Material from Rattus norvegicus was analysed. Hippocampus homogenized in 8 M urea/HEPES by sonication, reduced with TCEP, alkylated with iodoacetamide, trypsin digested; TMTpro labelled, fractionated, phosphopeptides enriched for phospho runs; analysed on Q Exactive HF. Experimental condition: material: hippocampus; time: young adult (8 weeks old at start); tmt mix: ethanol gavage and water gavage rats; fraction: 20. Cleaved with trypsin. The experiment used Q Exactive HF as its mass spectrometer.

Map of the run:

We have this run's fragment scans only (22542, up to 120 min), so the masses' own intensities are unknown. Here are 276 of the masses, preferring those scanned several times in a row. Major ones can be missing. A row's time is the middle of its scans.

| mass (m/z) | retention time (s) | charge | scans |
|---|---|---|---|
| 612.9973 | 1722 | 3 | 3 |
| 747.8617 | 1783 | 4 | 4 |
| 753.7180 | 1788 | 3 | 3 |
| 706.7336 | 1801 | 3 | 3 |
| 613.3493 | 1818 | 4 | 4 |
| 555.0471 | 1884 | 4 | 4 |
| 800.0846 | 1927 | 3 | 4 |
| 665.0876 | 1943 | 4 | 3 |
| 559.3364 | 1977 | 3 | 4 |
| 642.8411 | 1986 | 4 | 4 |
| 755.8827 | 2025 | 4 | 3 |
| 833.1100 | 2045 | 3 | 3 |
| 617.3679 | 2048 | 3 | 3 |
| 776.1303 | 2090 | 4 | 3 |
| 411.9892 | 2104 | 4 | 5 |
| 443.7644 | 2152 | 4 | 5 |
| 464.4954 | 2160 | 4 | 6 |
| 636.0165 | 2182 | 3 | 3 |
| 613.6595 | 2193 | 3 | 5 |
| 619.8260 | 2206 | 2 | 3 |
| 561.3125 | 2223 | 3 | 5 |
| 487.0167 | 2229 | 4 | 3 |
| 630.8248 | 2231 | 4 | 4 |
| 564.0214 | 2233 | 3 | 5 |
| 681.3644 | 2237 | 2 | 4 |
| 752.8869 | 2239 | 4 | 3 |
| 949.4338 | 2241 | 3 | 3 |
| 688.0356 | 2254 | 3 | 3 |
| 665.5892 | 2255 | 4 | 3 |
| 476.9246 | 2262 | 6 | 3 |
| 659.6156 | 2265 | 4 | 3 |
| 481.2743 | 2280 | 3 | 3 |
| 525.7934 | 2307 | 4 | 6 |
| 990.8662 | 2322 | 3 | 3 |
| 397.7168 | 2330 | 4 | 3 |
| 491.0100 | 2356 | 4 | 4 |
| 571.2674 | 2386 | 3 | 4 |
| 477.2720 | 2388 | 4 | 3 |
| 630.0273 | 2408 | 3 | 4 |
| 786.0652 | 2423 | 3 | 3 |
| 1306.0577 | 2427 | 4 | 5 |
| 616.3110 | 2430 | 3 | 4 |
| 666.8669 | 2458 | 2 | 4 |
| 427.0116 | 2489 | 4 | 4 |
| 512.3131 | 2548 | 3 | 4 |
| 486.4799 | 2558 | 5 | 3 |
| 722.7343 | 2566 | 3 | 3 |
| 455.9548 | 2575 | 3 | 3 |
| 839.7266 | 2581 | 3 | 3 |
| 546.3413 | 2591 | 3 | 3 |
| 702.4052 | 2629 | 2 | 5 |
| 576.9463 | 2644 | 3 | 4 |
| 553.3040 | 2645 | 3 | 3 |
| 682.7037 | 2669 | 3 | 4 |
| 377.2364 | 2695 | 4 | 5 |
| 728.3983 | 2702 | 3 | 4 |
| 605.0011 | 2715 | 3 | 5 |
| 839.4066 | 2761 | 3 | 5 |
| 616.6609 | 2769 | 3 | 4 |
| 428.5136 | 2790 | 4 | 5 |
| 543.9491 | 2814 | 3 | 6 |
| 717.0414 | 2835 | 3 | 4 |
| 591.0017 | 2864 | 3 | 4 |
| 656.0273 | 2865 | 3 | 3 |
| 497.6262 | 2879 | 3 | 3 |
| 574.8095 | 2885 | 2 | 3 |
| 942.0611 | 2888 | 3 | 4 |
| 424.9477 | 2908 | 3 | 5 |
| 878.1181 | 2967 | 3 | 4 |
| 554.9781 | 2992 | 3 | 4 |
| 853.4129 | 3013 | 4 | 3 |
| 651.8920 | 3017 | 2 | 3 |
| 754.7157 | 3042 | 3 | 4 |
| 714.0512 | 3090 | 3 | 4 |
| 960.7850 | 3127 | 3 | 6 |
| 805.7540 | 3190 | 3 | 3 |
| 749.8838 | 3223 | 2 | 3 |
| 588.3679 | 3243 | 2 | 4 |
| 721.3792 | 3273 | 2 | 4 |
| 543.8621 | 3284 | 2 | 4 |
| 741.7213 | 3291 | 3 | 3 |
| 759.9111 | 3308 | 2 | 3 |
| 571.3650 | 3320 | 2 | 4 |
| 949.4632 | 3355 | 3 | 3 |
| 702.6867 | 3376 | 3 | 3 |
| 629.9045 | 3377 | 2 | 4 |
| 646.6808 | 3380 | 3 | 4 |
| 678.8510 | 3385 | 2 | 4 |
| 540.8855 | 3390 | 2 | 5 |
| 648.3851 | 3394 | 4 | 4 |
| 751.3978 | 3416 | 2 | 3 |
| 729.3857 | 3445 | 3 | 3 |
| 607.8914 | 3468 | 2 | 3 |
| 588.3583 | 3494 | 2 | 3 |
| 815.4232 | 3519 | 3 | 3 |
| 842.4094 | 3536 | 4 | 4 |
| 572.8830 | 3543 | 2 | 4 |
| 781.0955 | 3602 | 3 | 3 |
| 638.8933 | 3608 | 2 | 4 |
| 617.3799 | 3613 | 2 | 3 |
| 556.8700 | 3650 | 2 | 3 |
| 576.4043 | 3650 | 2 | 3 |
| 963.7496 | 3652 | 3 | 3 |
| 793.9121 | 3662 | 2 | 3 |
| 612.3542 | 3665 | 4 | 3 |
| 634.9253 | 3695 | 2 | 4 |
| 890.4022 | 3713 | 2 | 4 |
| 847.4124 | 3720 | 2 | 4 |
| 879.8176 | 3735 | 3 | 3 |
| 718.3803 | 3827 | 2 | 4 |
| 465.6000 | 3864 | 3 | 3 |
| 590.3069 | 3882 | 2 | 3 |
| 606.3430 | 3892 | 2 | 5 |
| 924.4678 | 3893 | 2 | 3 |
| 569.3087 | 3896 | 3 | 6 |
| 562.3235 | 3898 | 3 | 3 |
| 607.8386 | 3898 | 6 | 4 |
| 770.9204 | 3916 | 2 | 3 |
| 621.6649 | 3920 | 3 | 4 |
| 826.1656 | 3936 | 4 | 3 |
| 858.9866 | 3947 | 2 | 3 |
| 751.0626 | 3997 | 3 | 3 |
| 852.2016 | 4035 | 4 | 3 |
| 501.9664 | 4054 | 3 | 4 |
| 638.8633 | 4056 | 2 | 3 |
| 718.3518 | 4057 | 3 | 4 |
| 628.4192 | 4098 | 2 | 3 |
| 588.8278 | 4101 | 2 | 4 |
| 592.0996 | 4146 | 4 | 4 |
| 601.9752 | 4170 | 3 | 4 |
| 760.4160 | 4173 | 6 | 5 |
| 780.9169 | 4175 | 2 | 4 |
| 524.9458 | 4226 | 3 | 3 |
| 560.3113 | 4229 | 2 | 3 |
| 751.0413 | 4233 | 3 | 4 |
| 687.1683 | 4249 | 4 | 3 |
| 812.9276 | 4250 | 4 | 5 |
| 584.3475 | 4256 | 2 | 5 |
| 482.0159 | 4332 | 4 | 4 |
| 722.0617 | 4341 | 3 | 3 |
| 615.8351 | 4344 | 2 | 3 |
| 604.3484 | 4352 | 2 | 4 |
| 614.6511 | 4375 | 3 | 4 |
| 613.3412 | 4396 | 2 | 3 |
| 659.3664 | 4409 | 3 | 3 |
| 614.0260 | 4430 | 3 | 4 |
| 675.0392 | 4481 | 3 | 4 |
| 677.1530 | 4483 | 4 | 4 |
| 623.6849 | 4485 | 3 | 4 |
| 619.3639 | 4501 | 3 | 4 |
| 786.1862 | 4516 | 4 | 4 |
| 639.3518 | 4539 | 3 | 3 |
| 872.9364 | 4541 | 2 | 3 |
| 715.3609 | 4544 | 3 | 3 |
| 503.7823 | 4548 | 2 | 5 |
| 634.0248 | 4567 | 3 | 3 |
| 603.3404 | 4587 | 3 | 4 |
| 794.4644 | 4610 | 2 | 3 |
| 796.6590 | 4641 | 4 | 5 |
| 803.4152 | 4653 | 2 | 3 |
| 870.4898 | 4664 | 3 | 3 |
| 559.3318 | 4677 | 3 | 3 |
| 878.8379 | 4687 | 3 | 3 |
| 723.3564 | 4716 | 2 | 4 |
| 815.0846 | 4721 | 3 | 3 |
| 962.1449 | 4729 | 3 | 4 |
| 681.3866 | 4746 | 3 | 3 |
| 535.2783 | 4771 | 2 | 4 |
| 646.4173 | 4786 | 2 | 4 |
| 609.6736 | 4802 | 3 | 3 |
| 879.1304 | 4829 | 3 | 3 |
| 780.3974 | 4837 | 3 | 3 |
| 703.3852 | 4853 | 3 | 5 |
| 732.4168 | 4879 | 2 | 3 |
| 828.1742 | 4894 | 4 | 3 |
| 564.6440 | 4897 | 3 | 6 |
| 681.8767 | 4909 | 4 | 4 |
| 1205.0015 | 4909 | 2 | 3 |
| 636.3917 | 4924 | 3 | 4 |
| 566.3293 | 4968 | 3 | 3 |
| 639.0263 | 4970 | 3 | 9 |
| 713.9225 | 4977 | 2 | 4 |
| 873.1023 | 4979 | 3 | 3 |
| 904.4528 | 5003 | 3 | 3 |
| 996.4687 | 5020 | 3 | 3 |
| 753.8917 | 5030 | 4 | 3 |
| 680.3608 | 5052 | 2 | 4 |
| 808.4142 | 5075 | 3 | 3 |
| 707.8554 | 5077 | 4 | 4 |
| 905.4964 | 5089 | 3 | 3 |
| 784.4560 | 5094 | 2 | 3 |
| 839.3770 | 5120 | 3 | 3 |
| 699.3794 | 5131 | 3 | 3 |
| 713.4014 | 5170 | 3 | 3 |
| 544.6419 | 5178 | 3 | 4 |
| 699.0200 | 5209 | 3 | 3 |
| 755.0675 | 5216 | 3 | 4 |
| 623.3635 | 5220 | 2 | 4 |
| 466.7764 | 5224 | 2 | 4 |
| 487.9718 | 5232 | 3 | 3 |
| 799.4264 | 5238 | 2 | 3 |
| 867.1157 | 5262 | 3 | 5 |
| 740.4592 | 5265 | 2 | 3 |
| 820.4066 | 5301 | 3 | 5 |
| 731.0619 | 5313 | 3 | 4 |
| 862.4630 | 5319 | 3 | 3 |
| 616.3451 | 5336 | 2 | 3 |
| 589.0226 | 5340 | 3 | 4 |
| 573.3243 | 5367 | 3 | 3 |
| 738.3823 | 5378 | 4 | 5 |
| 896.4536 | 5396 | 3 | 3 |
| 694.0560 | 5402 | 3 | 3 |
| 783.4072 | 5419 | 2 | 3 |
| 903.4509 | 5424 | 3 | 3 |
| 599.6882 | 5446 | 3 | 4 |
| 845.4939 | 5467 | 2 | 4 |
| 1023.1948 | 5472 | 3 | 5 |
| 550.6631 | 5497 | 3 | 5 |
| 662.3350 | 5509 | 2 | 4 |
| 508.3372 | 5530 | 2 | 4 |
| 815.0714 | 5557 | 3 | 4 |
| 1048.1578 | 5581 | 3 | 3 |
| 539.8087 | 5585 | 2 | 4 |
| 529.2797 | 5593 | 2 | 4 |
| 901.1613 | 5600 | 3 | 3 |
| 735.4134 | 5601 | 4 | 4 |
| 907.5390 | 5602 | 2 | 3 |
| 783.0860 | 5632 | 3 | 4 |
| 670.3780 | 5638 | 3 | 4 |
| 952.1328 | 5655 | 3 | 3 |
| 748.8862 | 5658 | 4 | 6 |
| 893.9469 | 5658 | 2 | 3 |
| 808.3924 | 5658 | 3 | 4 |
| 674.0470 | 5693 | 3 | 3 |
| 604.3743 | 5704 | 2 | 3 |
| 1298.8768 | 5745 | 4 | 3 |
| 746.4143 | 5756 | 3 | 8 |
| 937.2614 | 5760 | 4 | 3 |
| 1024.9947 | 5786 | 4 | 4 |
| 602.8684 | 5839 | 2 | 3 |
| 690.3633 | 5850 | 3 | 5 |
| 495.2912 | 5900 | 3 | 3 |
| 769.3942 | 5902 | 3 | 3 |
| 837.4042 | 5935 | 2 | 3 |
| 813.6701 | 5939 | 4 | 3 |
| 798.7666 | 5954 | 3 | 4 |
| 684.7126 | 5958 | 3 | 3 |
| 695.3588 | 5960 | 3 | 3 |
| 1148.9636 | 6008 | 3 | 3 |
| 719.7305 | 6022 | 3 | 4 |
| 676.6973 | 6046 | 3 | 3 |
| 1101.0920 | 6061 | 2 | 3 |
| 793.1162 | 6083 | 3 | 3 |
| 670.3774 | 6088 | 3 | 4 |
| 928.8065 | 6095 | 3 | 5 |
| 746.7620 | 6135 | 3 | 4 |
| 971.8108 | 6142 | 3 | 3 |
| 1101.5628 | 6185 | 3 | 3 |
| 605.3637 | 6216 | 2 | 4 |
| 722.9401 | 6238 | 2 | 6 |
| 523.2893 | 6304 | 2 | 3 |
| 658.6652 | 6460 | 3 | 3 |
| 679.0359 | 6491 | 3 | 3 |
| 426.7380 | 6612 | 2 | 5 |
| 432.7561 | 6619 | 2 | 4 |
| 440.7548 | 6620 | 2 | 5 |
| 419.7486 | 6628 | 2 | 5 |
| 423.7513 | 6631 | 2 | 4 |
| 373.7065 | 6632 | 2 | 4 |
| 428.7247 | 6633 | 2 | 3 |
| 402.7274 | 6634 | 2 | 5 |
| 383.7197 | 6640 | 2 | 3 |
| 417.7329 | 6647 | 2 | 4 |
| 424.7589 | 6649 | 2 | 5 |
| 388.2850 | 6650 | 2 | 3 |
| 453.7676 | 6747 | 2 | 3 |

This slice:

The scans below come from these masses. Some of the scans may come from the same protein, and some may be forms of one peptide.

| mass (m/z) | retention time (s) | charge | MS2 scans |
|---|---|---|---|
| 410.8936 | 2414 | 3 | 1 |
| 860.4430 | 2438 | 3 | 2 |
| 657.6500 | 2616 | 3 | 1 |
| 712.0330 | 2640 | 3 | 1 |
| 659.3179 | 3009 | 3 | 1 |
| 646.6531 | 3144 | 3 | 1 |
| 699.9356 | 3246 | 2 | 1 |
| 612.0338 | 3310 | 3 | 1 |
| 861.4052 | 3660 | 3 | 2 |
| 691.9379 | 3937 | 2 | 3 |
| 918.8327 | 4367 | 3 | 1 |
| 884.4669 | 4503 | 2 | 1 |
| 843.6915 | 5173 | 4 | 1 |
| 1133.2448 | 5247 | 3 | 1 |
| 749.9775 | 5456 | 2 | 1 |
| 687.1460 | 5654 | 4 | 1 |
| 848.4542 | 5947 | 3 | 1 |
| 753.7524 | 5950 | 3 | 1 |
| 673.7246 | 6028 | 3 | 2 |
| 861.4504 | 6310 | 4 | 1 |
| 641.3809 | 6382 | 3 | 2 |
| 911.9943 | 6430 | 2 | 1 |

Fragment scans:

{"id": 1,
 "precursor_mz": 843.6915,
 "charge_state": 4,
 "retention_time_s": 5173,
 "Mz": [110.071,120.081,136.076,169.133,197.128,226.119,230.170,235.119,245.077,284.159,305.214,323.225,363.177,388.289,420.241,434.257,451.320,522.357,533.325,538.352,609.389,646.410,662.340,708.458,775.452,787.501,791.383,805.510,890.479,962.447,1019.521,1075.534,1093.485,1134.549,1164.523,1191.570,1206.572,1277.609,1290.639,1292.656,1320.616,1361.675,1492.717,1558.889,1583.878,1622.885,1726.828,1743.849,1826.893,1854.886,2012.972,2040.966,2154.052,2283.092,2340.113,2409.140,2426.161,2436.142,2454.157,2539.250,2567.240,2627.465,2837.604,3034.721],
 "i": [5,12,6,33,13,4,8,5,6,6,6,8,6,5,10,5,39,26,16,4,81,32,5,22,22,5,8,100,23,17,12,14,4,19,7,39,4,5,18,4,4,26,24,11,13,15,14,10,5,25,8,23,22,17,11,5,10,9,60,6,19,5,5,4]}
Top hit: (+304.21)-DIIEDEDGVAMPHQWLEGNLPVSAK(+304.21)
Estimated confidence: 99%
Protein: Diacylglycerol kinase (Dgkh, D3ZSZ6)
Assigned peaks:
ion	m/z
Imm-H	110.071
internal PV-CO	169.133
internal PV	197.128
internal PH	235.119
internal ED	245.077
internal PVS	284.159
whole tag	305.214
internal PHQ	363.177
b1	420.241
y1	451.320
y2	522.357
b2	533.325
y3	609.389
b3	646.410
internal PHQWL	662.340
y4	708.458
b4	775.452
y5-H2O	787.501
internal PHQWLE	791.383
y5	805.510
b5	890.479
b6	1019.521
b7	1134.549
b8	1191.570
b9	1290.639
b10	1361.675
b11	1492.717
b13	1726.828
a14	1826.893
b14	1854.886
a15	2012.972
b15	2040.966
b16	2154.052
b17	2283.092
b18	2340.113
a19	2426.161
b19-H2O	2436.142
b19	2454.157
a20	2539.250
b20	2567.240

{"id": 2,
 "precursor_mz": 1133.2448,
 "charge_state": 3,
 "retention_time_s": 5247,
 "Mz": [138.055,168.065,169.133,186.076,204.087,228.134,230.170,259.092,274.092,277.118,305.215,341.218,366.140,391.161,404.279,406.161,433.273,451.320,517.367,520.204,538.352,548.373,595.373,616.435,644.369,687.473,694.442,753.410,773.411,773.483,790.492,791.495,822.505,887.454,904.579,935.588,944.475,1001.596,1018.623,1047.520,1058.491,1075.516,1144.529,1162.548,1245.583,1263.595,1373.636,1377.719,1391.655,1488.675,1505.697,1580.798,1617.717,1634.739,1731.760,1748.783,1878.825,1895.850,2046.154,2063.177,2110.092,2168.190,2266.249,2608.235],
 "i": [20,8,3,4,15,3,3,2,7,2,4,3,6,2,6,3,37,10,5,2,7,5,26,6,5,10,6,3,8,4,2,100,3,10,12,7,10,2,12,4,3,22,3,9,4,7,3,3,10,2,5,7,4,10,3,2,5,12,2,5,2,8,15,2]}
Top hit: (+304.21)-QPNENGMSTQNENFEEIINLPVGSK(+304.21)
Estimated confidence: 99%
Protein: Microtubule-associated protein 7 (Map7, A0ABK0L9L9)
Assigned peaks:
ion	m/z
internal IN	228.134
internal EE	259.092
internal FE	277.118
whole tag	305.215
internal IIN	341.218
internal ENF	391.161
internal FEE	406.161
b1	433.273
y1	451.320
internal ENFE	520.204
y2	538.352
y3	595.373
b3	644.369
y4	694.442
b4	773.411
y5-H2O	773.483
y5	791.495
b5	887.454
y6	904.579
b6	944.475
y7-NH3	1001.596
y7	1018.623
a7	1047.520
b7-NH3	1058.491
b7	1075.516
b8-H2O	1144.529
b8	1162.548
b9-H2O	1245.583
b9	1263.595
b10-H2O	1373.636
b10	1391.655
b11-NH3	1488.675
b11	1505.697
b12-NH3	1617.717
b12	1634.739
b13-NH3	1731.760
b13	1748.783
b14-NH3	1878.825
b14	1895.850

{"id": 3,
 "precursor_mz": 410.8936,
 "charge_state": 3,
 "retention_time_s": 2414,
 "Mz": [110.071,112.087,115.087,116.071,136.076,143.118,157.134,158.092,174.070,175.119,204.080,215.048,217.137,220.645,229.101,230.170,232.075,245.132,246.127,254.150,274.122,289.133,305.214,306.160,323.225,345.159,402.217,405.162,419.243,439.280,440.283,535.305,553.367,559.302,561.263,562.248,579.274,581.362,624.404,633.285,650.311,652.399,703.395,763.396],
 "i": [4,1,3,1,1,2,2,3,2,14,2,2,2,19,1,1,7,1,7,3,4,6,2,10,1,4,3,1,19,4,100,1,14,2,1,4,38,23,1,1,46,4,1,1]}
Top hit: (+304.21)-YLAC(+57.02)LMR
Estimated confidence: 99%
Protein: NADH dehydrogenase [ubiquinone] 1 beta subcomplex subunit 9 (Ndufb9, B5DER0)
Assigned peaks:
ion	m/z
Imm-R-NH3	112.087
Imm-Y	136.076
y1-NH3	158.092
y1	175.119
internal AC(+57.02)-CO	204.080
internal LM-CO	217.137
internal AC(+57.02)	232.075
internal LM	245.132
internal C(+57.02)L-CO	246.127
internal C(+57.02)L	274.122
y2-NH3	289.133
whole tag	305.214
y2	306.160
internal LAC(+57.02)	345.159
y3-NH3	402.217
internal C(+57.02)LM	405.162
y3	419.243
a1	440.283
a2	553.367
y4-H2O	561.263
y4-NH3	562.248
y4	579.274
b2	581.362
a3	624.404
y5-NH3	633.285
y5	650.311
b3	652.399
y6	763.396

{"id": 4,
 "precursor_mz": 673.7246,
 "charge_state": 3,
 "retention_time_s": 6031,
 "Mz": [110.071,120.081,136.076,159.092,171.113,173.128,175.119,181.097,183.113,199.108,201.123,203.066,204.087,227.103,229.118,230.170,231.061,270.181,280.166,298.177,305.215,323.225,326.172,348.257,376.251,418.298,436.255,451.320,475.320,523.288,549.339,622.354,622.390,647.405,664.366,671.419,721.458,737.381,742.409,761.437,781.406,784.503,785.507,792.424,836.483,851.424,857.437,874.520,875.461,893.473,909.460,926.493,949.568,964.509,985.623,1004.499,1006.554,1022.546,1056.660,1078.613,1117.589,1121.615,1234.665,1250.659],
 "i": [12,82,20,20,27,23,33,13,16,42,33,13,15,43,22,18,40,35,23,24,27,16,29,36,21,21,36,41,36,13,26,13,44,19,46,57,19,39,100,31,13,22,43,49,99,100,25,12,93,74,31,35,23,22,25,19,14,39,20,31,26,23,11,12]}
Top hit: (+304.21)-MSVDNLATVIGVNLIR
Estimated confidence: 99%
Protein: Rho GTPase activating protein 25 (Arhgap25, A0A8I6A5M6)
Assigned peaks:
ion	m/z
y1	175.119
whole tag	305.215
b1	436.255
b2	523.288
b3	622.354
y6	671.419
b4	737.381
y7	784.503
b5	851.424
b6	964.509

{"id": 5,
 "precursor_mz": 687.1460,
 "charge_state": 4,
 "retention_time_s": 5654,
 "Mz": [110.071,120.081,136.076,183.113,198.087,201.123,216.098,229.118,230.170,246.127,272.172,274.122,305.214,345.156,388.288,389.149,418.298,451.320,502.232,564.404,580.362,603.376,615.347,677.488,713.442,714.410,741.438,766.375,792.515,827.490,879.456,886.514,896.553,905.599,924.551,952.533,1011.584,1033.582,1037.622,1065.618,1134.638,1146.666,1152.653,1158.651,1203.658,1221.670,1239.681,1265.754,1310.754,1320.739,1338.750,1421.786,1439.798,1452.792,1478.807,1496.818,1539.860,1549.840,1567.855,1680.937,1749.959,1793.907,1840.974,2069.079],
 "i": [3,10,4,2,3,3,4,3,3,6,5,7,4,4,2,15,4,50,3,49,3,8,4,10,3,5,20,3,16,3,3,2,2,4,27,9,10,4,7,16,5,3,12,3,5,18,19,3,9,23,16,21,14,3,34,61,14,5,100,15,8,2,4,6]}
Top hit: (+304.21)-IWHPNISSVTGAIC(+57.02)LDILK(+304.21)
Estimated confidence: 99%
Protein: Ubiquitin-conjugating enzyme E2 K (Ube2k, A0A8I6A356)
Assigned peaks:
ion	m/z
Imm-H	110.071
internal IS-H2O	183.113
internal IS	201.123
internal LD	229.118
internal IC(+57.02)-CO	246.127
internal IC(+57.02)	274.122
whole tag	305.214
internal AIC(+57.02)	345.156
internal C(+57.02)LD	389.149
b1	418.298
y1	451.320
internal IC(+57.02)LD	502.232
y2	564.404
y3	677.488
a3	713.442
b3	741.438
y4	792.515
y5	905.599
b5	952.533
a6	1037.622
b6	1065.618
b7-H2O	1134.638
b7	1152.653
b8-H2O	1221.670
b8	1239.681
a9	1310.754
b9-H2O	1320.739
b9	1338.750
b10-H2O	1421.786
b10	1439.798
b11-H2O	1478.807
b11	1496.818
a12	1539.860
b12-H2O	1549.840
b12	1567.855
b13	1680.937
b14	1840.974
b16	2069.079

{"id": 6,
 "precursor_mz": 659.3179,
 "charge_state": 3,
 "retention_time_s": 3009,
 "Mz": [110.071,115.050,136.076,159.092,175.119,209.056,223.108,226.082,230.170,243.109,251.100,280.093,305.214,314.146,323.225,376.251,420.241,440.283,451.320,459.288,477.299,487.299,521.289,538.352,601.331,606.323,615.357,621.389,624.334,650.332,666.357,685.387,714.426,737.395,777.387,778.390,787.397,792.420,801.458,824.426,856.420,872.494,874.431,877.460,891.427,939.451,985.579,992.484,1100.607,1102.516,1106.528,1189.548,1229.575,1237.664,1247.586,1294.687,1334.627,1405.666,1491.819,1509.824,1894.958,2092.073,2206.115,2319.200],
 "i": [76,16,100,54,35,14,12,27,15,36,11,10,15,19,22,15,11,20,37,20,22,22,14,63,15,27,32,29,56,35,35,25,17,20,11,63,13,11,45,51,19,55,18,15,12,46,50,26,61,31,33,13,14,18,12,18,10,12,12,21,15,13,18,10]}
Top hit: (+304.21)-ATM(+15.99)YSYDSASIQYR
Estimated confidence: 99%
Protein: Gamma-aminobutyric acid receptor subunit beta-1 (Gabrb1, P15431)
Assigned peaks:
ion	m/z
Imm-Y	136.076
y1	175.119
whole tag	305.214
b1	376.251
b2-H2O	459.288
b2	477.299
b3-H2O	606.323
b3	624.334
y5	666.357
y6	737.395
b4	787.397
y7	824.426
b5-H2O	856.420
b5	874.431
y8	939.451
y9	1102.516
y10	1189.548
Probable second peptide in the scan: (+304.21)-NQALNTDNYGHDLASVQALQR [z=4] - y4 487.299, y5 615.357, y6 714.426, y7 801.458, y8 872.494, y9 985.579, y10 1100.607, y11 1237.664, y12 1294.687

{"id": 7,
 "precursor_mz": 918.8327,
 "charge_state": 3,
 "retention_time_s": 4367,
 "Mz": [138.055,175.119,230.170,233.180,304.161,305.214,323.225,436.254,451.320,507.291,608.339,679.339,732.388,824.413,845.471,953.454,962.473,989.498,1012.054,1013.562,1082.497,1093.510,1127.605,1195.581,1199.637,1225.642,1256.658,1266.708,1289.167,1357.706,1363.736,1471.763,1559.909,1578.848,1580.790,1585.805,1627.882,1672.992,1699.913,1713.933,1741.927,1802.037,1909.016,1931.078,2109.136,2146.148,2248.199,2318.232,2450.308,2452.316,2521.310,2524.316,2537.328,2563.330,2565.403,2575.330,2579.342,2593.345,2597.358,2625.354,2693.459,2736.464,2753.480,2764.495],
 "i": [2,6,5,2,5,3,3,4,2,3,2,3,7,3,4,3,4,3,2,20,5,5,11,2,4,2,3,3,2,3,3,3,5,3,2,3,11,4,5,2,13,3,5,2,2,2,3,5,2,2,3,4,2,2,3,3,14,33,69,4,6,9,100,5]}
Top hit: (+304.21)-MATSEEELK(+304.21)NPAISLVEER
Estimated confidence: 99%
Protein: Carbohydrate sulfotransferase 1 (Chst1, Q5RJQ0)
Assigned peaks:
ion	m/z
y1	175.119
y2	304.161
whole tag	305.214
b1	436.254
b2	507.291
b3	608.339
y6	732.388
b5	824.413
y7	845.471
b6	953.454
b13 2+	1012.054
y9	1013.562
b7	1082.497
y10	1127.605
b8	1195.581
y11	1559.909
b9	1627.882
y12	1672.992
a10	1713.933
b10	1741.927
y13	1802.037
y14	1931.078
y17	2248.199
b18-NH3	2563.330

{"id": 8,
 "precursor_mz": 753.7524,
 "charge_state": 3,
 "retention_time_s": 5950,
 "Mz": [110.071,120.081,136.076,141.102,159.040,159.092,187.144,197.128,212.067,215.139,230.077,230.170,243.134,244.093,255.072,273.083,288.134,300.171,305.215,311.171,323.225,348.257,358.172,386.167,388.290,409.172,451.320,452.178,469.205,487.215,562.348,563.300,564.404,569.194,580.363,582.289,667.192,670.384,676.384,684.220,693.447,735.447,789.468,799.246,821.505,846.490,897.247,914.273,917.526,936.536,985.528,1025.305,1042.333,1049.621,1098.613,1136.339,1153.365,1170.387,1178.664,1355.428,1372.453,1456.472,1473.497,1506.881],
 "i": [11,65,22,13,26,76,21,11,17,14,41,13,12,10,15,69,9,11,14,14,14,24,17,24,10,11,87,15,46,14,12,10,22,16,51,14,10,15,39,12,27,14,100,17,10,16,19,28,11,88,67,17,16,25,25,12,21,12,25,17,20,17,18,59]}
Top hit: (+304.21)-EELLFLEMEQLEK(+304.21)
Estimated confidence: 99%
Protein: Protein phosphatase 4, regulatory subunit 4 (Ppp4r4, A0A8I6ADF5)
Assigned peaks:
ion	m/z
Imm-F	120.081
whole tag	305.215
y1	451.320
y2-H2O	562.348
b2	563.300
y2	580.363
b3	676.384
y3	693.447
b4	789.468
y4	821.505
b5	936.536
b6	1049.621
b7	1178.664

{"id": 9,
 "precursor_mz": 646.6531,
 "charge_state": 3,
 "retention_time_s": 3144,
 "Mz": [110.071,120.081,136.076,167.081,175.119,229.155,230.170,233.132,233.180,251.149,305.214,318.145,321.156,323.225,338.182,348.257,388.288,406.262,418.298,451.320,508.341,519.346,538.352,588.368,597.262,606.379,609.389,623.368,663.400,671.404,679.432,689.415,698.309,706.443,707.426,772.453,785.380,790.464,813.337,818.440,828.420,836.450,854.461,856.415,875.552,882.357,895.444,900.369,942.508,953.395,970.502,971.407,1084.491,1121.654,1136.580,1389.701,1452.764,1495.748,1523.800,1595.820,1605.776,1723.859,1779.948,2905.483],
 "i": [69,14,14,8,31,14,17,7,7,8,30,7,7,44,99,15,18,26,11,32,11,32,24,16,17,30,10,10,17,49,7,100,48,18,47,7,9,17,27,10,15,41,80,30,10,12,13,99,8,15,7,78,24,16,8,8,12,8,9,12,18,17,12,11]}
Top hit: (+304.21)-TLSTM(+15.99)IASDTSGDYR
Estimated confidence: 99%
Protein: Annexin (Anxa7, F7F6D1)
Assigned peaks:
ion	m/z
Imm-Y	136.076
y1	175.119
whole tag	305.214
y2-NH3	321.156
y2	338.182
b1	406.262
b2	519.346
b3-H2O	588.368
y5	597.262
b3	606.379
a4	679.432
b4-H2O	689.415
y6	698.309
b4	707.426
b5-CH4SO	790.464
y7	813.337
b5-H2O	836.450
b5	854.461
y8-H2O	882.357
y8	900.369
y9-H2O	953.395
y9	971.407
y10	1084.491

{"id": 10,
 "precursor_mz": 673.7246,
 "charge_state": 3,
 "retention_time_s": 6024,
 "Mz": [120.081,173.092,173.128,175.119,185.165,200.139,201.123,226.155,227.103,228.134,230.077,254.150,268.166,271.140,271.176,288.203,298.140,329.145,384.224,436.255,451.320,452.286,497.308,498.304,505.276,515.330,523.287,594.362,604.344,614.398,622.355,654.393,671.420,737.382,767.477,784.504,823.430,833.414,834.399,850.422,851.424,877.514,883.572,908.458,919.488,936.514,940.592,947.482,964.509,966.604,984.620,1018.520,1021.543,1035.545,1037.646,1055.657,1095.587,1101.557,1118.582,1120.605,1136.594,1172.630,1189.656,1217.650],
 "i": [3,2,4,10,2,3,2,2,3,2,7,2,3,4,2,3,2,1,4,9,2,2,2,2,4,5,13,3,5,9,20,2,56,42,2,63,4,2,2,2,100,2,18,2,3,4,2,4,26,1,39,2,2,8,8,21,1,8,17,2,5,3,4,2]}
The same precursor as scan 4 and at about the same time. Recurring here: that scan's b2, b3, b4, b5, b6, y1, y6 and y7.
Top hit: (+304.21)-MSVDNLATVIGVNLIR
Estimated confidence: 99%
Protein: Rho GTPase activating protein 25 (Arhgap25, A0A8I6A5M6)
Assigned peaks:
ion	m/z
internal AT	173.092
internal TV-CO	173.128
y1	175.119
internal NL-CO	200.139
internal TV	201.123
internal NL	228.134
internal DN	230.077
internal GVN	271.140
y2-NH3	271.176
y2	288.203
internal VDN	329.145
internal IGVN	384.224
b1	436.255
y4-NH3	498.304
b2-H2O	505.276
y4	515.330
b2	523.287
a3	594.362
b3-H2O	604.344
y5	614.398
b3	622.355
y6-NH3	654.393
y6	671.420
b4	737.382
y7-NH3	767.477
y7	784.504
a5	823.430
b5-H2O	833.414
b5-NH3	834.399
b5	851.424
y8	883.572
a6	936.514
b6-NH3	947.482
b6	964.509
y9-H2O	966.604
y9	984.620
b7-NH3	1018.520
b7	1035.545
y10-H2O	1037.646
y10	1055.657
b8-H2O	1118.582
b8	1136.594
b9-H2O	1217.650

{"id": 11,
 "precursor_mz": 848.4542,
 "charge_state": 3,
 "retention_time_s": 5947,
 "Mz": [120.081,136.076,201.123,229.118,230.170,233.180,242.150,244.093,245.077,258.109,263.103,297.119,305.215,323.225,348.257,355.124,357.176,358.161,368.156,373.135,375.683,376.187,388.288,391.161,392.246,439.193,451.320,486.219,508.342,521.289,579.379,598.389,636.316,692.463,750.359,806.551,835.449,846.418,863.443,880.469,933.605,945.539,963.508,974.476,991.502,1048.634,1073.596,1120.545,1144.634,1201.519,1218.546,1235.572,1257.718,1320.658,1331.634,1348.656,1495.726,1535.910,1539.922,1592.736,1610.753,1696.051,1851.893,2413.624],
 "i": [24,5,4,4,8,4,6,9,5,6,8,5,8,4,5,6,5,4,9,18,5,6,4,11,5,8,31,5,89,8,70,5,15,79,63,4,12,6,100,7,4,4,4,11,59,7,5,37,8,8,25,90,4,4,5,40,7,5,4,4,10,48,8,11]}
Top hit: (+304.21)-SEN(+0.98)NLQEDLFDQILAGK(+304.21)
Estimated confidence: 99%
Protein: Serine/threonine-protein kinase DCLK2 (Dclk2, Q5MPA9)
Assigned peaks:
ion	m/z
Imm-F	120.081
internal DL-CO	201.123
internal DL	229.118
internal LQ	242.150
internal DQ	244.093
internal EN(+0.98)	245.077
internal QE	258.109
internal FD	263.103
whole tag	305.215
internal QED-H2O	355.124
internal DQI	357.176
internal EDL	358.161
internal QED	373.135
internal DLF	376.187
internal FDQ	391.161
b1	392.246
y1	451.320
internal LQED	486.219
y2	508.342
b2	521.289
y3	579.379
b3	636.316
y4	692.463
b4	750.359
a5	835.449
b5-NH3	846.418
b5	863.443
y6	933.605
a6	963.508
b6-NH3	974.476
b6	991.502
y7	1048.634
b7	1120.545
b8-NH3	1218.546
b8	1235.572
a9	1320.658
b9-NH3	1331.634
b9	1348.656
b10	1495.726
b11-H2O	1592.736
b11	1610.753
b13	1851.893

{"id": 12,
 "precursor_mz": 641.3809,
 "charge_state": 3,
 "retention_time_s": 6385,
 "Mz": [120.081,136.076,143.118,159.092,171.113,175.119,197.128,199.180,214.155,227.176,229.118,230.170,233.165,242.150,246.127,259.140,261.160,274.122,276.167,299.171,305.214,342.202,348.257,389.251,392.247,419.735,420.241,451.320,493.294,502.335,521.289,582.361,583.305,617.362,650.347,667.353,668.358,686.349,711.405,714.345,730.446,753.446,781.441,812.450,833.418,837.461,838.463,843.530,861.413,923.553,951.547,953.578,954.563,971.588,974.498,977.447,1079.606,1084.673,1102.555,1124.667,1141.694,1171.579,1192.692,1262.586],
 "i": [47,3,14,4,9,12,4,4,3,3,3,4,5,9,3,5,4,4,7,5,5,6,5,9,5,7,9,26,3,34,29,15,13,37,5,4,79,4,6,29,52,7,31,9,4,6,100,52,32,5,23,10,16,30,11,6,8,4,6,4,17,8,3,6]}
Top hit: (+304.21)-SEFIGLQLLDILTR
Estimated confidence: 99%
Protein: Inverted formin 2 (Inf2, A0ABK0LVR6)
Assigned peaks:
ion	m/z
Imm-F	120.081
internal IG-CO	143.118
internal IG	171.113
y1	175.119
internal LL-CO	199.180
internal LQ-CO	214.155
internal LL	227.176
internal LD	229.118
internal FI-CO	233.165
internal LQ	242.150
y2-NH3	259.140
internal FI	261.160
y2	276.167
internal GLQ	299.171
whole tag	305.214
internal LLD	342.202
y3	389.251
b1	392.247
a2	493.294
y4	502.335
b2	521.289
y5	617.362
b3-H2O	650.347
b3	668.358
y6	730.446
a4	753.446
b4	781.441
b5	838.463
y7	843.530
a6	923.553
b6	951.547
y8-H2O	953.578
y8-NH3	954.563
y8	971.588
b7	1079.606
y9	1084.673
y10-NH3	1124.667
y10	1141.694
b8	1192.692

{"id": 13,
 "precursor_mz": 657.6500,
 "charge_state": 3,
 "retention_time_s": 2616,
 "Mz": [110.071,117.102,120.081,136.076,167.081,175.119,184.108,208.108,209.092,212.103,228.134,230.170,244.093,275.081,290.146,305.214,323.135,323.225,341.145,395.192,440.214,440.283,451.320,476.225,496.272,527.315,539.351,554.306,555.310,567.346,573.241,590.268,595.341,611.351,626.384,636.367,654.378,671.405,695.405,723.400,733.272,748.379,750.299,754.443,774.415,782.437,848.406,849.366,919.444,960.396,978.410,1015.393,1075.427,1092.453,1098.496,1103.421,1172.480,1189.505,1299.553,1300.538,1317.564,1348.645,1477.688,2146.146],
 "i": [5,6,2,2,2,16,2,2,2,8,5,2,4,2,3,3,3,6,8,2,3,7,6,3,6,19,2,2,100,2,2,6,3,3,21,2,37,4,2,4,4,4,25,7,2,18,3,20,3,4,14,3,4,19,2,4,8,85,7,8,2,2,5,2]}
Top hit: (+304.21)-SYVQPNEVC(+57.02)NWDR
Estimated confidence: 99%
Protein: Myeloid-associated differentiation marker (Myadm, Q6VBQ5)
Assigned peaks:
ion	m/z
Imm-Y	136.076
y1	175.119
internal PN-CO	184.108
internal PN	212.103
internal VQ	228.134
internal NE	244.093
internal C(+57.02)N	275.081
y2	290.146
whole tag	305.214
internal PNE-H2O	323.135
internal PNE	341.145
internal PNEV	440.214
y3	476.225
a2	527.315
b2	555.310
y4-NH3	573.241
y4	590.268
a3	626.384
b3-H2O	636.367
b3	654.378
y5-NH3	733.272
y5	750.299
a4	754.443
b4	782.437
y6	849.366
y7-H2O	960.396
y7	978.410
y8-NH3	1075.427
y8	1092.453
y9-NH3	1172.480
y9	1189.505
y10-H2O	1299.553
y10-NH3	1300.538
y10	1317.564

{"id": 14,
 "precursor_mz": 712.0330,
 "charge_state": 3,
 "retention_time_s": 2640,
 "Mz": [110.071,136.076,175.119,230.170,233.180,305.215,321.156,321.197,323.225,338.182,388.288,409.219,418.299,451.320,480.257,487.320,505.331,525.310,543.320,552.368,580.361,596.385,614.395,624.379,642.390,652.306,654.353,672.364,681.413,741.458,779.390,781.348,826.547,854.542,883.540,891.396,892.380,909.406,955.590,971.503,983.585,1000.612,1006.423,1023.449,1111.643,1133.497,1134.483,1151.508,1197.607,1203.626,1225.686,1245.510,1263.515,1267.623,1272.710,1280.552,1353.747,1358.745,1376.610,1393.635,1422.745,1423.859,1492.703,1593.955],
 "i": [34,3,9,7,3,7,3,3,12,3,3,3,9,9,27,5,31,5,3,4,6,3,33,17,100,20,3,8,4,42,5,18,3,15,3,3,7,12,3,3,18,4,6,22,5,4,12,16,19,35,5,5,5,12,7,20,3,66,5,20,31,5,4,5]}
Top hit: (+304.21)-ISHVLEQNQEGDAAYR
Estimated confidence: 99%
Protein: Methylglutaconyl-CoA hydratase, mitochondrial (Auh, F1LU71)
Assigned peaks:
ion	m/z
Imm-H	110.071
Imm-Y	136.076
y1	175.119
whole tag	305.215
y2-NH3	321.156
y2	338.182
y3	409.219
b1	418.299
y4	480.257
b2-H2O	487.320
b2	505.331
a3	614.395
b3-H2O	624.379
b3	642.390
y6	652.306
b4	741.458
y7	781.348
a5	826.547
b5	854.542
y8-H2O	891.396
y8-NH3	892.380
y8	909.406
a6	955.590
b6	983.585
y9-NH3	1006.423
y9	1023.449
b7	1111.643
y10-H2O	1133.497
y10-NH3	1134.483
y10	1151.508
b8	1225.686
y11-NH3	1263.515
y11	1280.552
b9	1353.747
y12-NH3	1376.610
y12	1393.635
y13	1492.703

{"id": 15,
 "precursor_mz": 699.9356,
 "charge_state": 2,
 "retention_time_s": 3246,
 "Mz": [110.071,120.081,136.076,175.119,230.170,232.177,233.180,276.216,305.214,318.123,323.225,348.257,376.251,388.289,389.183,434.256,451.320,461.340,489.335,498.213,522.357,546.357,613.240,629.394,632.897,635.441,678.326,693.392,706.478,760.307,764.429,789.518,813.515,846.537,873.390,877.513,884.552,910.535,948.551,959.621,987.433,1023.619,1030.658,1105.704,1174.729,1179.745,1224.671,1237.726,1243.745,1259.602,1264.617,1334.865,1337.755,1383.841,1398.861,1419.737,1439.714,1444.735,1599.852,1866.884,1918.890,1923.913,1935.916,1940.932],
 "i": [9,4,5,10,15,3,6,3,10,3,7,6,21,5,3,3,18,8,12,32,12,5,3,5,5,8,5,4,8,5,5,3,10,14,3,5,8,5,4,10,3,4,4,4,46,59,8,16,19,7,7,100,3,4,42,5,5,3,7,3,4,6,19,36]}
Top hit: (+304.21)-AIGM(+15.99)ALAK(+304.21)
Estimated confidence: 99%
Protein: Methylglutaconyl-CoA hydratase, mitochondrial (Auh, F1LU71)
Assigned peaks:
ion	m/z
whole tag	305.214
a1	348.257
b1	376.251
y1	451.320
a2	461.340
b2	489.335
y2	522.357
b3	546.357
b4-CH4SO	629.394
y3	635.441
b4	693.392
y4	706.478
b5	764.429
y5-CH4SO	789.518
b6-CH4SO	813.515
y6-CH4SO	846.537
b6	877.513
b7-CH4SO	884.552
y6	910.535
b7	948.551
y7-CH4SO	959.621
y7	1023.619
p	1398.861

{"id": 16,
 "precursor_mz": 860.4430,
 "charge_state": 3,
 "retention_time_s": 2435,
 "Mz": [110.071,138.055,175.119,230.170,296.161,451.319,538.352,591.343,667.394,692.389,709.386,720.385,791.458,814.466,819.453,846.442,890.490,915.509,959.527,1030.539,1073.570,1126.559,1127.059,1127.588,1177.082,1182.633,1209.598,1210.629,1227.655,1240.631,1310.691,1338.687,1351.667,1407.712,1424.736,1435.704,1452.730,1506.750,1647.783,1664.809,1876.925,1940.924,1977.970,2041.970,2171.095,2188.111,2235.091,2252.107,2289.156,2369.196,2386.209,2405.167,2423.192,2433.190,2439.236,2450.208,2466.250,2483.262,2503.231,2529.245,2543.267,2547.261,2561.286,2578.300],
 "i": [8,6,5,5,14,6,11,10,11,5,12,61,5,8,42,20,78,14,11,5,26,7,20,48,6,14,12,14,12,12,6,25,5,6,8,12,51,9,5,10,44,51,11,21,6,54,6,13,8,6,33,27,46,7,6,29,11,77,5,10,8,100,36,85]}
Top hit: (+304.21)-QFEHLNHQNPDTFESK(+304.21)
Estimated confidence: 99%
Protein: Nucleobindin-2 (Nucb2, Q9JI85)
Assigned peaks:
ion	m/z
Imm-H	110.071
y1	451.319
y2	538.352
y3	667.394
b3	709.386
y4	814.466
b4	846.442
y5	915.509
b5	959.527
y6	1030.539
b6	1073.570
y7	1127.588
a7	1182.633
b7	1210.629
a8	1310.691
b8	1338.687
a9	1424.736
b9-NH3	1435.704
b9	1452.730
y10	1506.750
b11-NH3	1647.783
b11	1664.809
b14	2041.970

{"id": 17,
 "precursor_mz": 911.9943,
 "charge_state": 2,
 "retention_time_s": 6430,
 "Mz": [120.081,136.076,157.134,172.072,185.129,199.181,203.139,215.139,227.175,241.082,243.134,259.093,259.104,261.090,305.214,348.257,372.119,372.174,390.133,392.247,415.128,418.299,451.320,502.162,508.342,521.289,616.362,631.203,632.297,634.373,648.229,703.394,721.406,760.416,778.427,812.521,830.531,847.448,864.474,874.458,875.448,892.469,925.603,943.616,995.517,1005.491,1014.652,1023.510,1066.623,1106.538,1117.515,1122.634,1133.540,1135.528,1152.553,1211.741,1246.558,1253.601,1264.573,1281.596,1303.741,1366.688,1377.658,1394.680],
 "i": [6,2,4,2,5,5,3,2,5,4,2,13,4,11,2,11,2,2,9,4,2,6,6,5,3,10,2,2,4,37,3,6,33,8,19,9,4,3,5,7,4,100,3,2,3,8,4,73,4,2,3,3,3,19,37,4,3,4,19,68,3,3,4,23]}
Top hit: (+304.21)-SELSGNMEELILAL
Estimated confidence: 99%
Protein: Annexin (Anxa7, F7F6D1)
Assigned peaks:
ion	m/z
internal GN	172.072
y2-H2O	185.129
internal LI-CO	199.181
y2	203.139
internal EL-CO	215.139
internal LI	227.175
internal EE-H2O	241.082
internal EL	243.134
internal EE	259.093
internal SGN	259.104
internal ME	261.090
whole tag	305.214
internal MEE-H2O	372.119
internal EEL	372.174
internal MEE	390.133
b1	392.247
b2	521.289
b3-H2O	616.362
b3	634.373
b4-H2O	703.394
b4	721.406
b5-H2O	760.416
b5	778.427
a6	864.474
b6-H2O	874.458
b6-NH3	875.448
b6	892.469
a7	995.517
b7-H2O	1005.491
b7	1023.510
b8-NH3	1135.528
b8	1152.553
a9	1253.601
b9-NH3	1264.573
b9	1281.596
a10	1366.688
b10-NH3	1377.658
b10	1394.680

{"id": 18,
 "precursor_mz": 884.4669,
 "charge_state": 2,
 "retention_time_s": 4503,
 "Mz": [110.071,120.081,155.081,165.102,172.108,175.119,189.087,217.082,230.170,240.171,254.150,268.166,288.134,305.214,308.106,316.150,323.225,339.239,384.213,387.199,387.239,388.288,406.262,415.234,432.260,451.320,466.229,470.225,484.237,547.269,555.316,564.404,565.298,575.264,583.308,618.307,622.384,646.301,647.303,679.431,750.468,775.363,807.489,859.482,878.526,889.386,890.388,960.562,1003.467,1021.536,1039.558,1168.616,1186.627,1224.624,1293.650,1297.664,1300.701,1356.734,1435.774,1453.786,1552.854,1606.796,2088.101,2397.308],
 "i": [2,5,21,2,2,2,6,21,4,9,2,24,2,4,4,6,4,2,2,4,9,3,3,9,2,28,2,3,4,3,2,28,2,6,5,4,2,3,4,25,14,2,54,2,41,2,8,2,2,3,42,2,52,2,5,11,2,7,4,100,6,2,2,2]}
Top hit: SEVPGIFC(+57.02)AGADLK(+304.21)
Estimated confidence: 99%
Protein: Methylglutaconyl-CoA hydratase, mitochondrial (Auh, F1LU71)
Assigned peaks:
ion	m/z
Imm-F	120.081
a2	189.087
b2	217.082
internal VPG	254.150
internal PGI	268.166
whole tag	305.214
b3	316.150
internal PGIF	415.234
y1	451.320
b5	470.225
a6	555.316
y2	564.404
b6-H2O	565.298
internal PGIFC(+57.02)	575.264
b6	583.308
internal PGIFC(+57.02)A	646.301
y3	679.431
y4	750.468
y5	807.489
y6	878.526
y7-NH3	1021.536

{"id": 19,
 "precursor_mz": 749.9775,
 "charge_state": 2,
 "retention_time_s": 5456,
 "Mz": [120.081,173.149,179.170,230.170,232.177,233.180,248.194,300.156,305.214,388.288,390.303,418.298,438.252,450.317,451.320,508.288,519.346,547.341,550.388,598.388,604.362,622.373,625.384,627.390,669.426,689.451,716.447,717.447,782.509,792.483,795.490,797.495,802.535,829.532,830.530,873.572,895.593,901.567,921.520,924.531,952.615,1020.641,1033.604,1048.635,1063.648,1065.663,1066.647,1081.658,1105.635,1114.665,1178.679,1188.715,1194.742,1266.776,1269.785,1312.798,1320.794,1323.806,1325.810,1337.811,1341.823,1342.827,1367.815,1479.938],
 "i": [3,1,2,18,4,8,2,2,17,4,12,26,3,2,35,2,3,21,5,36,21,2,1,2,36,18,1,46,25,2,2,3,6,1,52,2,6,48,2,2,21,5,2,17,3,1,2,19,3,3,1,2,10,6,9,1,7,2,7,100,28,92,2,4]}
Top hit: (+304.21)-LEGLLAFK(+304.21)
Estimated confidence: 99%
Protein: Methylglutaconyl-CoA hydratase, mitochondrial (Auh, F1LU71)
Assigned peaks:
ion	m/z
Imm-F	120.081
internal EGL	300.156
whole tag	305.214
a1	390.303
b1	418.298
y1	451.320
a2	519.346
b2	547.341
y2	598.388
b3	604.362
y3	669.426
a4	689.451
b4	717.447
y4	782.509
a5	802.535
b5	830.530
a6	873.572
y5	895.593
b6	901.567
y6	952.615
a7	1020.641
b7	1048.635
y7-H2O	1063.648
y7	1081.658

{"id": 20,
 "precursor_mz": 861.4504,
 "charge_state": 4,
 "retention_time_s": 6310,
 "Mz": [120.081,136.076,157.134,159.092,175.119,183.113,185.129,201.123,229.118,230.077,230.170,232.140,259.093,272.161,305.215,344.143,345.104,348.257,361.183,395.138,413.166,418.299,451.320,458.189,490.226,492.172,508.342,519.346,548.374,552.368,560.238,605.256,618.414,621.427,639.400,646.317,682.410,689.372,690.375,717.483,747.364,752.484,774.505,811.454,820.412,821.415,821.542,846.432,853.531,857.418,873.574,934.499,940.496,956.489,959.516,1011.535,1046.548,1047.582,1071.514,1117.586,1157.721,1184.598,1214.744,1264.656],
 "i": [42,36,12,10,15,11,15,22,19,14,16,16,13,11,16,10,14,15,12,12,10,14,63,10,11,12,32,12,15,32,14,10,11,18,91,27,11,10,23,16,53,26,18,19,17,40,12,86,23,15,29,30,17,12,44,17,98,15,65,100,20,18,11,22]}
Top hit: LAINQGMEVDLVTGLAIEEAC(+57.02)YAQTISTK(+304.21)
Estimated confidence: 90%
Protein: Methylglutaconyl-CoA hydratase, mitochondrial (Auh, F1LU71)
Assigned peaks:
ion	m/z
Imm-Y	136.076
a2	157.134
b2	185.129
internal TGL	272.161
whole tag	305.215
internal EVD	344.143
internal AC(+57.02)Y	395.138
y1	451.320
y2	552.368
y3	639.400
y4	752.484
y5	853.531
b8	857.418
b9	956.489
b10	1071.514
b11	1184.598

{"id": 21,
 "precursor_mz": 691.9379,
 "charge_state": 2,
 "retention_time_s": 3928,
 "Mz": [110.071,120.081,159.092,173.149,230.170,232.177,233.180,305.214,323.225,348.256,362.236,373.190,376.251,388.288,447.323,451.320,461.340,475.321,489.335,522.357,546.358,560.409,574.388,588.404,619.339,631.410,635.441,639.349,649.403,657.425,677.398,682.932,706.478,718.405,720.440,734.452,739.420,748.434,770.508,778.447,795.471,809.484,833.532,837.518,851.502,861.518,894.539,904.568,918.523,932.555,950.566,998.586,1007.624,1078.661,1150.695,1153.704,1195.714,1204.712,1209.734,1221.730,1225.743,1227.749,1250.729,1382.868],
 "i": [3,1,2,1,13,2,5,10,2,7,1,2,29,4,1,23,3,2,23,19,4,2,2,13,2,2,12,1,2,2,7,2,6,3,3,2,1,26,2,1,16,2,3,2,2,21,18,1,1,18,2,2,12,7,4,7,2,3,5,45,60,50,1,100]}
Compared with scan 15, the neutral mass is about 16.00 Da lighter. Recurring here: that scan's b1, b2, b3, y1, y2, y3 and y4. Moved by the same mass: scan 15's b4 to 677.398, b5 to 748.434, b6 to 861.518, b7 to 932.555, y6 to 894.539.
Top hit: (+304.21)-AIGMALAK(+304.21)
Estimated confidence: 98%
Protein: Methylglutaconyl-CoA hydratase, mitochondrial (Auh, F1LU71)
Assigned peaks:
ion	m/z
whole tag	305.214
a1	348.256
internal IGMA	373.190
b1	376.251
y1	451.320
a2	461.340
b2	489.335
y2	522.357
b3	546.358
y3	635.441
a4	649.403
b4	677.398
p-H2O 2+	682.932
y4	706.478
a5	720.440
b5	748.434
y5	837.518
b6	861.518
y6	894.539
b7	932.555
y7	1007.624
p	1382.868

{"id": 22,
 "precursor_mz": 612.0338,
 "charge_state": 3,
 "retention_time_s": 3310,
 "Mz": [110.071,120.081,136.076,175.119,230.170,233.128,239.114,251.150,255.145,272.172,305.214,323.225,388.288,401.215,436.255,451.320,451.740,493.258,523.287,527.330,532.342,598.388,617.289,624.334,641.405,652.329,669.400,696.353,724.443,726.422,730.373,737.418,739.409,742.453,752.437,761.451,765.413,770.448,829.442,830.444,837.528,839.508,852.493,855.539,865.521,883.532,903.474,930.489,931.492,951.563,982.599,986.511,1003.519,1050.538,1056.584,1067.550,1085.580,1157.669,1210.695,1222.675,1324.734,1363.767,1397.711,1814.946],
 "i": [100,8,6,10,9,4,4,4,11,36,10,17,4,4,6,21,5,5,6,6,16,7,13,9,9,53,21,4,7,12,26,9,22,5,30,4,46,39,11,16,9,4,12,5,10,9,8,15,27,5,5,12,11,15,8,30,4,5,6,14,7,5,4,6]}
Top hit: (+304.21)-NLHTIVLGAC(+57.02)K(+304.21)
Estimated confidence: 99%
Protein: F-box protein 38 (Fbxo38, D3ZIK8)
Assigned peaks:
ion	m/z
Imm-H	110.071
whole tag	305.214
y1	451.320
b2	532.342
a3	641.405
b3	669.400
y4	739.409
a4	742.453
b4-H2O	752.437
b4	770.448
y5	852.493
a5	855.539
b5-H2O	865.521
b5	883.532
y6	951.563
b6	982.599
Probable second peptide in the scan: (+304.21)-MSEIHTVLSEEPR [z=3] - y1 175.119, y2 272.172, y3 401.215, b2 523.287, y5 617.289, b3 652.329, y6 730.373, b4 765.413, y7 829.442, y8 930.489, b6 1003.519, y9 1067.550

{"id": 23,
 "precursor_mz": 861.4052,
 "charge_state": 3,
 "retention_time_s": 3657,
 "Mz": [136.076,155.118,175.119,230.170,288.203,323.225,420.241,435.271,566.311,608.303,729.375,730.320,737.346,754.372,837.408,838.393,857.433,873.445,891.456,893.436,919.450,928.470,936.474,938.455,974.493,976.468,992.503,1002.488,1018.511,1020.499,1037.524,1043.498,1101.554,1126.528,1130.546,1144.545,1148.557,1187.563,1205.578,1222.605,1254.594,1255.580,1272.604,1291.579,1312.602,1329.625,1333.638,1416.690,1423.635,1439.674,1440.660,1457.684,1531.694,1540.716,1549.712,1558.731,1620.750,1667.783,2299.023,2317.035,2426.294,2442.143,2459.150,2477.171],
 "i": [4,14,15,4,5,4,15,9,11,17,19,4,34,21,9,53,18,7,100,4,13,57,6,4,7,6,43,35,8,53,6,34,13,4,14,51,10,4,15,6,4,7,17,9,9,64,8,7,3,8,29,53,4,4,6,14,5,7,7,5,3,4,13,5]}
Top hit: unknown

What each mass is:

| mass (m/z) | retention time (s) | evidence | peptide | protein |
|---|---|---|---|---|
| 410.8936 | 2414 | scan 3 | (+304.21)-YLAC(+57.02)LMR | Ndufb9 |
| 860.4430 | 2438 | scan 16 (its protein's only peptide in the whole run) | (+304.21)-QFEHLNHQNPDTFESK(+304.21) | Nucb2 (rests on one peptide) |
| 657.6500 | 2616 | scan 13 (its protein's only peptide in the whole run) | (+304.21)-SYVQPNEVC(+57.02)NWDR | Myadm (rests on one peptide) |
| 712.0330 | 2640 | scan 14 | (+304.21)-ISHVLEQNQEGDAAYR | Auh |
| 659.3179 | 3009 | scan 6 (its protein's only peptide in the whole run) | (+304.21)-ATM(+15.99)YSYDSASIQYR | Gabrb1 (rests on one peptide) |
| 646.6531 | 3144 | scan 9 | (+304.21)-TLSTM(+15.99)IASDTSGDYR | Anxa7 |
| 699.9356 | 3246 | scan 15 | (+304.21)-AIGM(+15.99)ALAK(+304.21) | Auh |
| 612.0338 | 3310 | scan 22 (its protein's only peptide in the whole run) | (+304.21)-NLHTIVLGAC(+57.02)K(+304.21) | Fbxo38 (rests on one peptide) |
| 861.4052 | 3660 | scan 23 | unassigned | - |
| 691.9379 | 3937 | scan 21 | (+304.21)-AIGMALAK(+304.21) | Auh |
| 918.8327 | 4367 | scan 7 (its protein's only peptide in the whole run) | (+304.21)-MATSEEELK(+304.21)NPAISLVEER | Chst1 (rests on one peptide) |
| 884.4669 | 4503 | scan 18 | SEVPGIFC(+57.02)AGADLK(+304.21) | Auh |
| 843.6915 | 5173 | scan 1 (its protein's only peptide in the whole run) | (+304.21)-DIIEDEDGVAMPHQWLEGNLPVSAK(+304.21) | Dgkh (rests on one peptide) |
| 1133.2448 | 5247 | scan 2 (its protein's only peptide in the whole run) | (+304.21)-QPNENGMSTQNENFEEIINLPVGSK(+304.21) | Map7 (rests on one peptide) |
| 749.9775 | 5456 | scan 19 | (+304.21)-LEGLLAFK(+304.21) | Auh |
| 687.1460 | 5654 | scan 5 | (+304.21)-IWHPNISSVTGAIC(+57.02)LDILK(+304.21) | Ube2k |
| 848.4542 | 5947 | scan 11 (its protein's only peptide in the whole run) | (+304.21)-SEN(+0.98)NLQEDLFDQILAGK(+304.21) | Dclk2 (rests on one peptide) |
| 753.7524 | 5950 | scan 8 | (+304.21)-EELLFLEMEQLEK(+304.21) | Ppp4r4 |
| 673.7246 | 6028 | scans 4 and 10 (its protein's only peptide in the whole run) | (+304.21)-MSVDNLATVIGVNLIR | Arhgap25 (rests on one peptide) |
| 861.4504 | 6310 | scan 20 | LAINQGMEVDLVTGLAIEEAC(+57.02)YAQTISTK(+304.21) | Auh |
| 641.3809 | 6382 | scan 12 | (+304.21)-SEFIGLQLLDILTR | Inf2 |
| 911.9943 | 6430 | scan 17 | (+304.21)-SELSGNMEELILAL | Anxa7 |

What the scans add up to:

- Scans 9 and 17: 2 peptides of Annexin (Anxa7, F7F6D1). These scans cover residues 250-263 and 474-488 of its 497 residues.
- Scans 14, 15, 18, 19, 20 and 21: 5 peptides of Methylglutaconyl-CoA hydratase, mitochondrial (Auh, F1LU71). These scans cover residues 107-120, 203-210, 230-245, 267-295 and 298-305 of its 315 residues.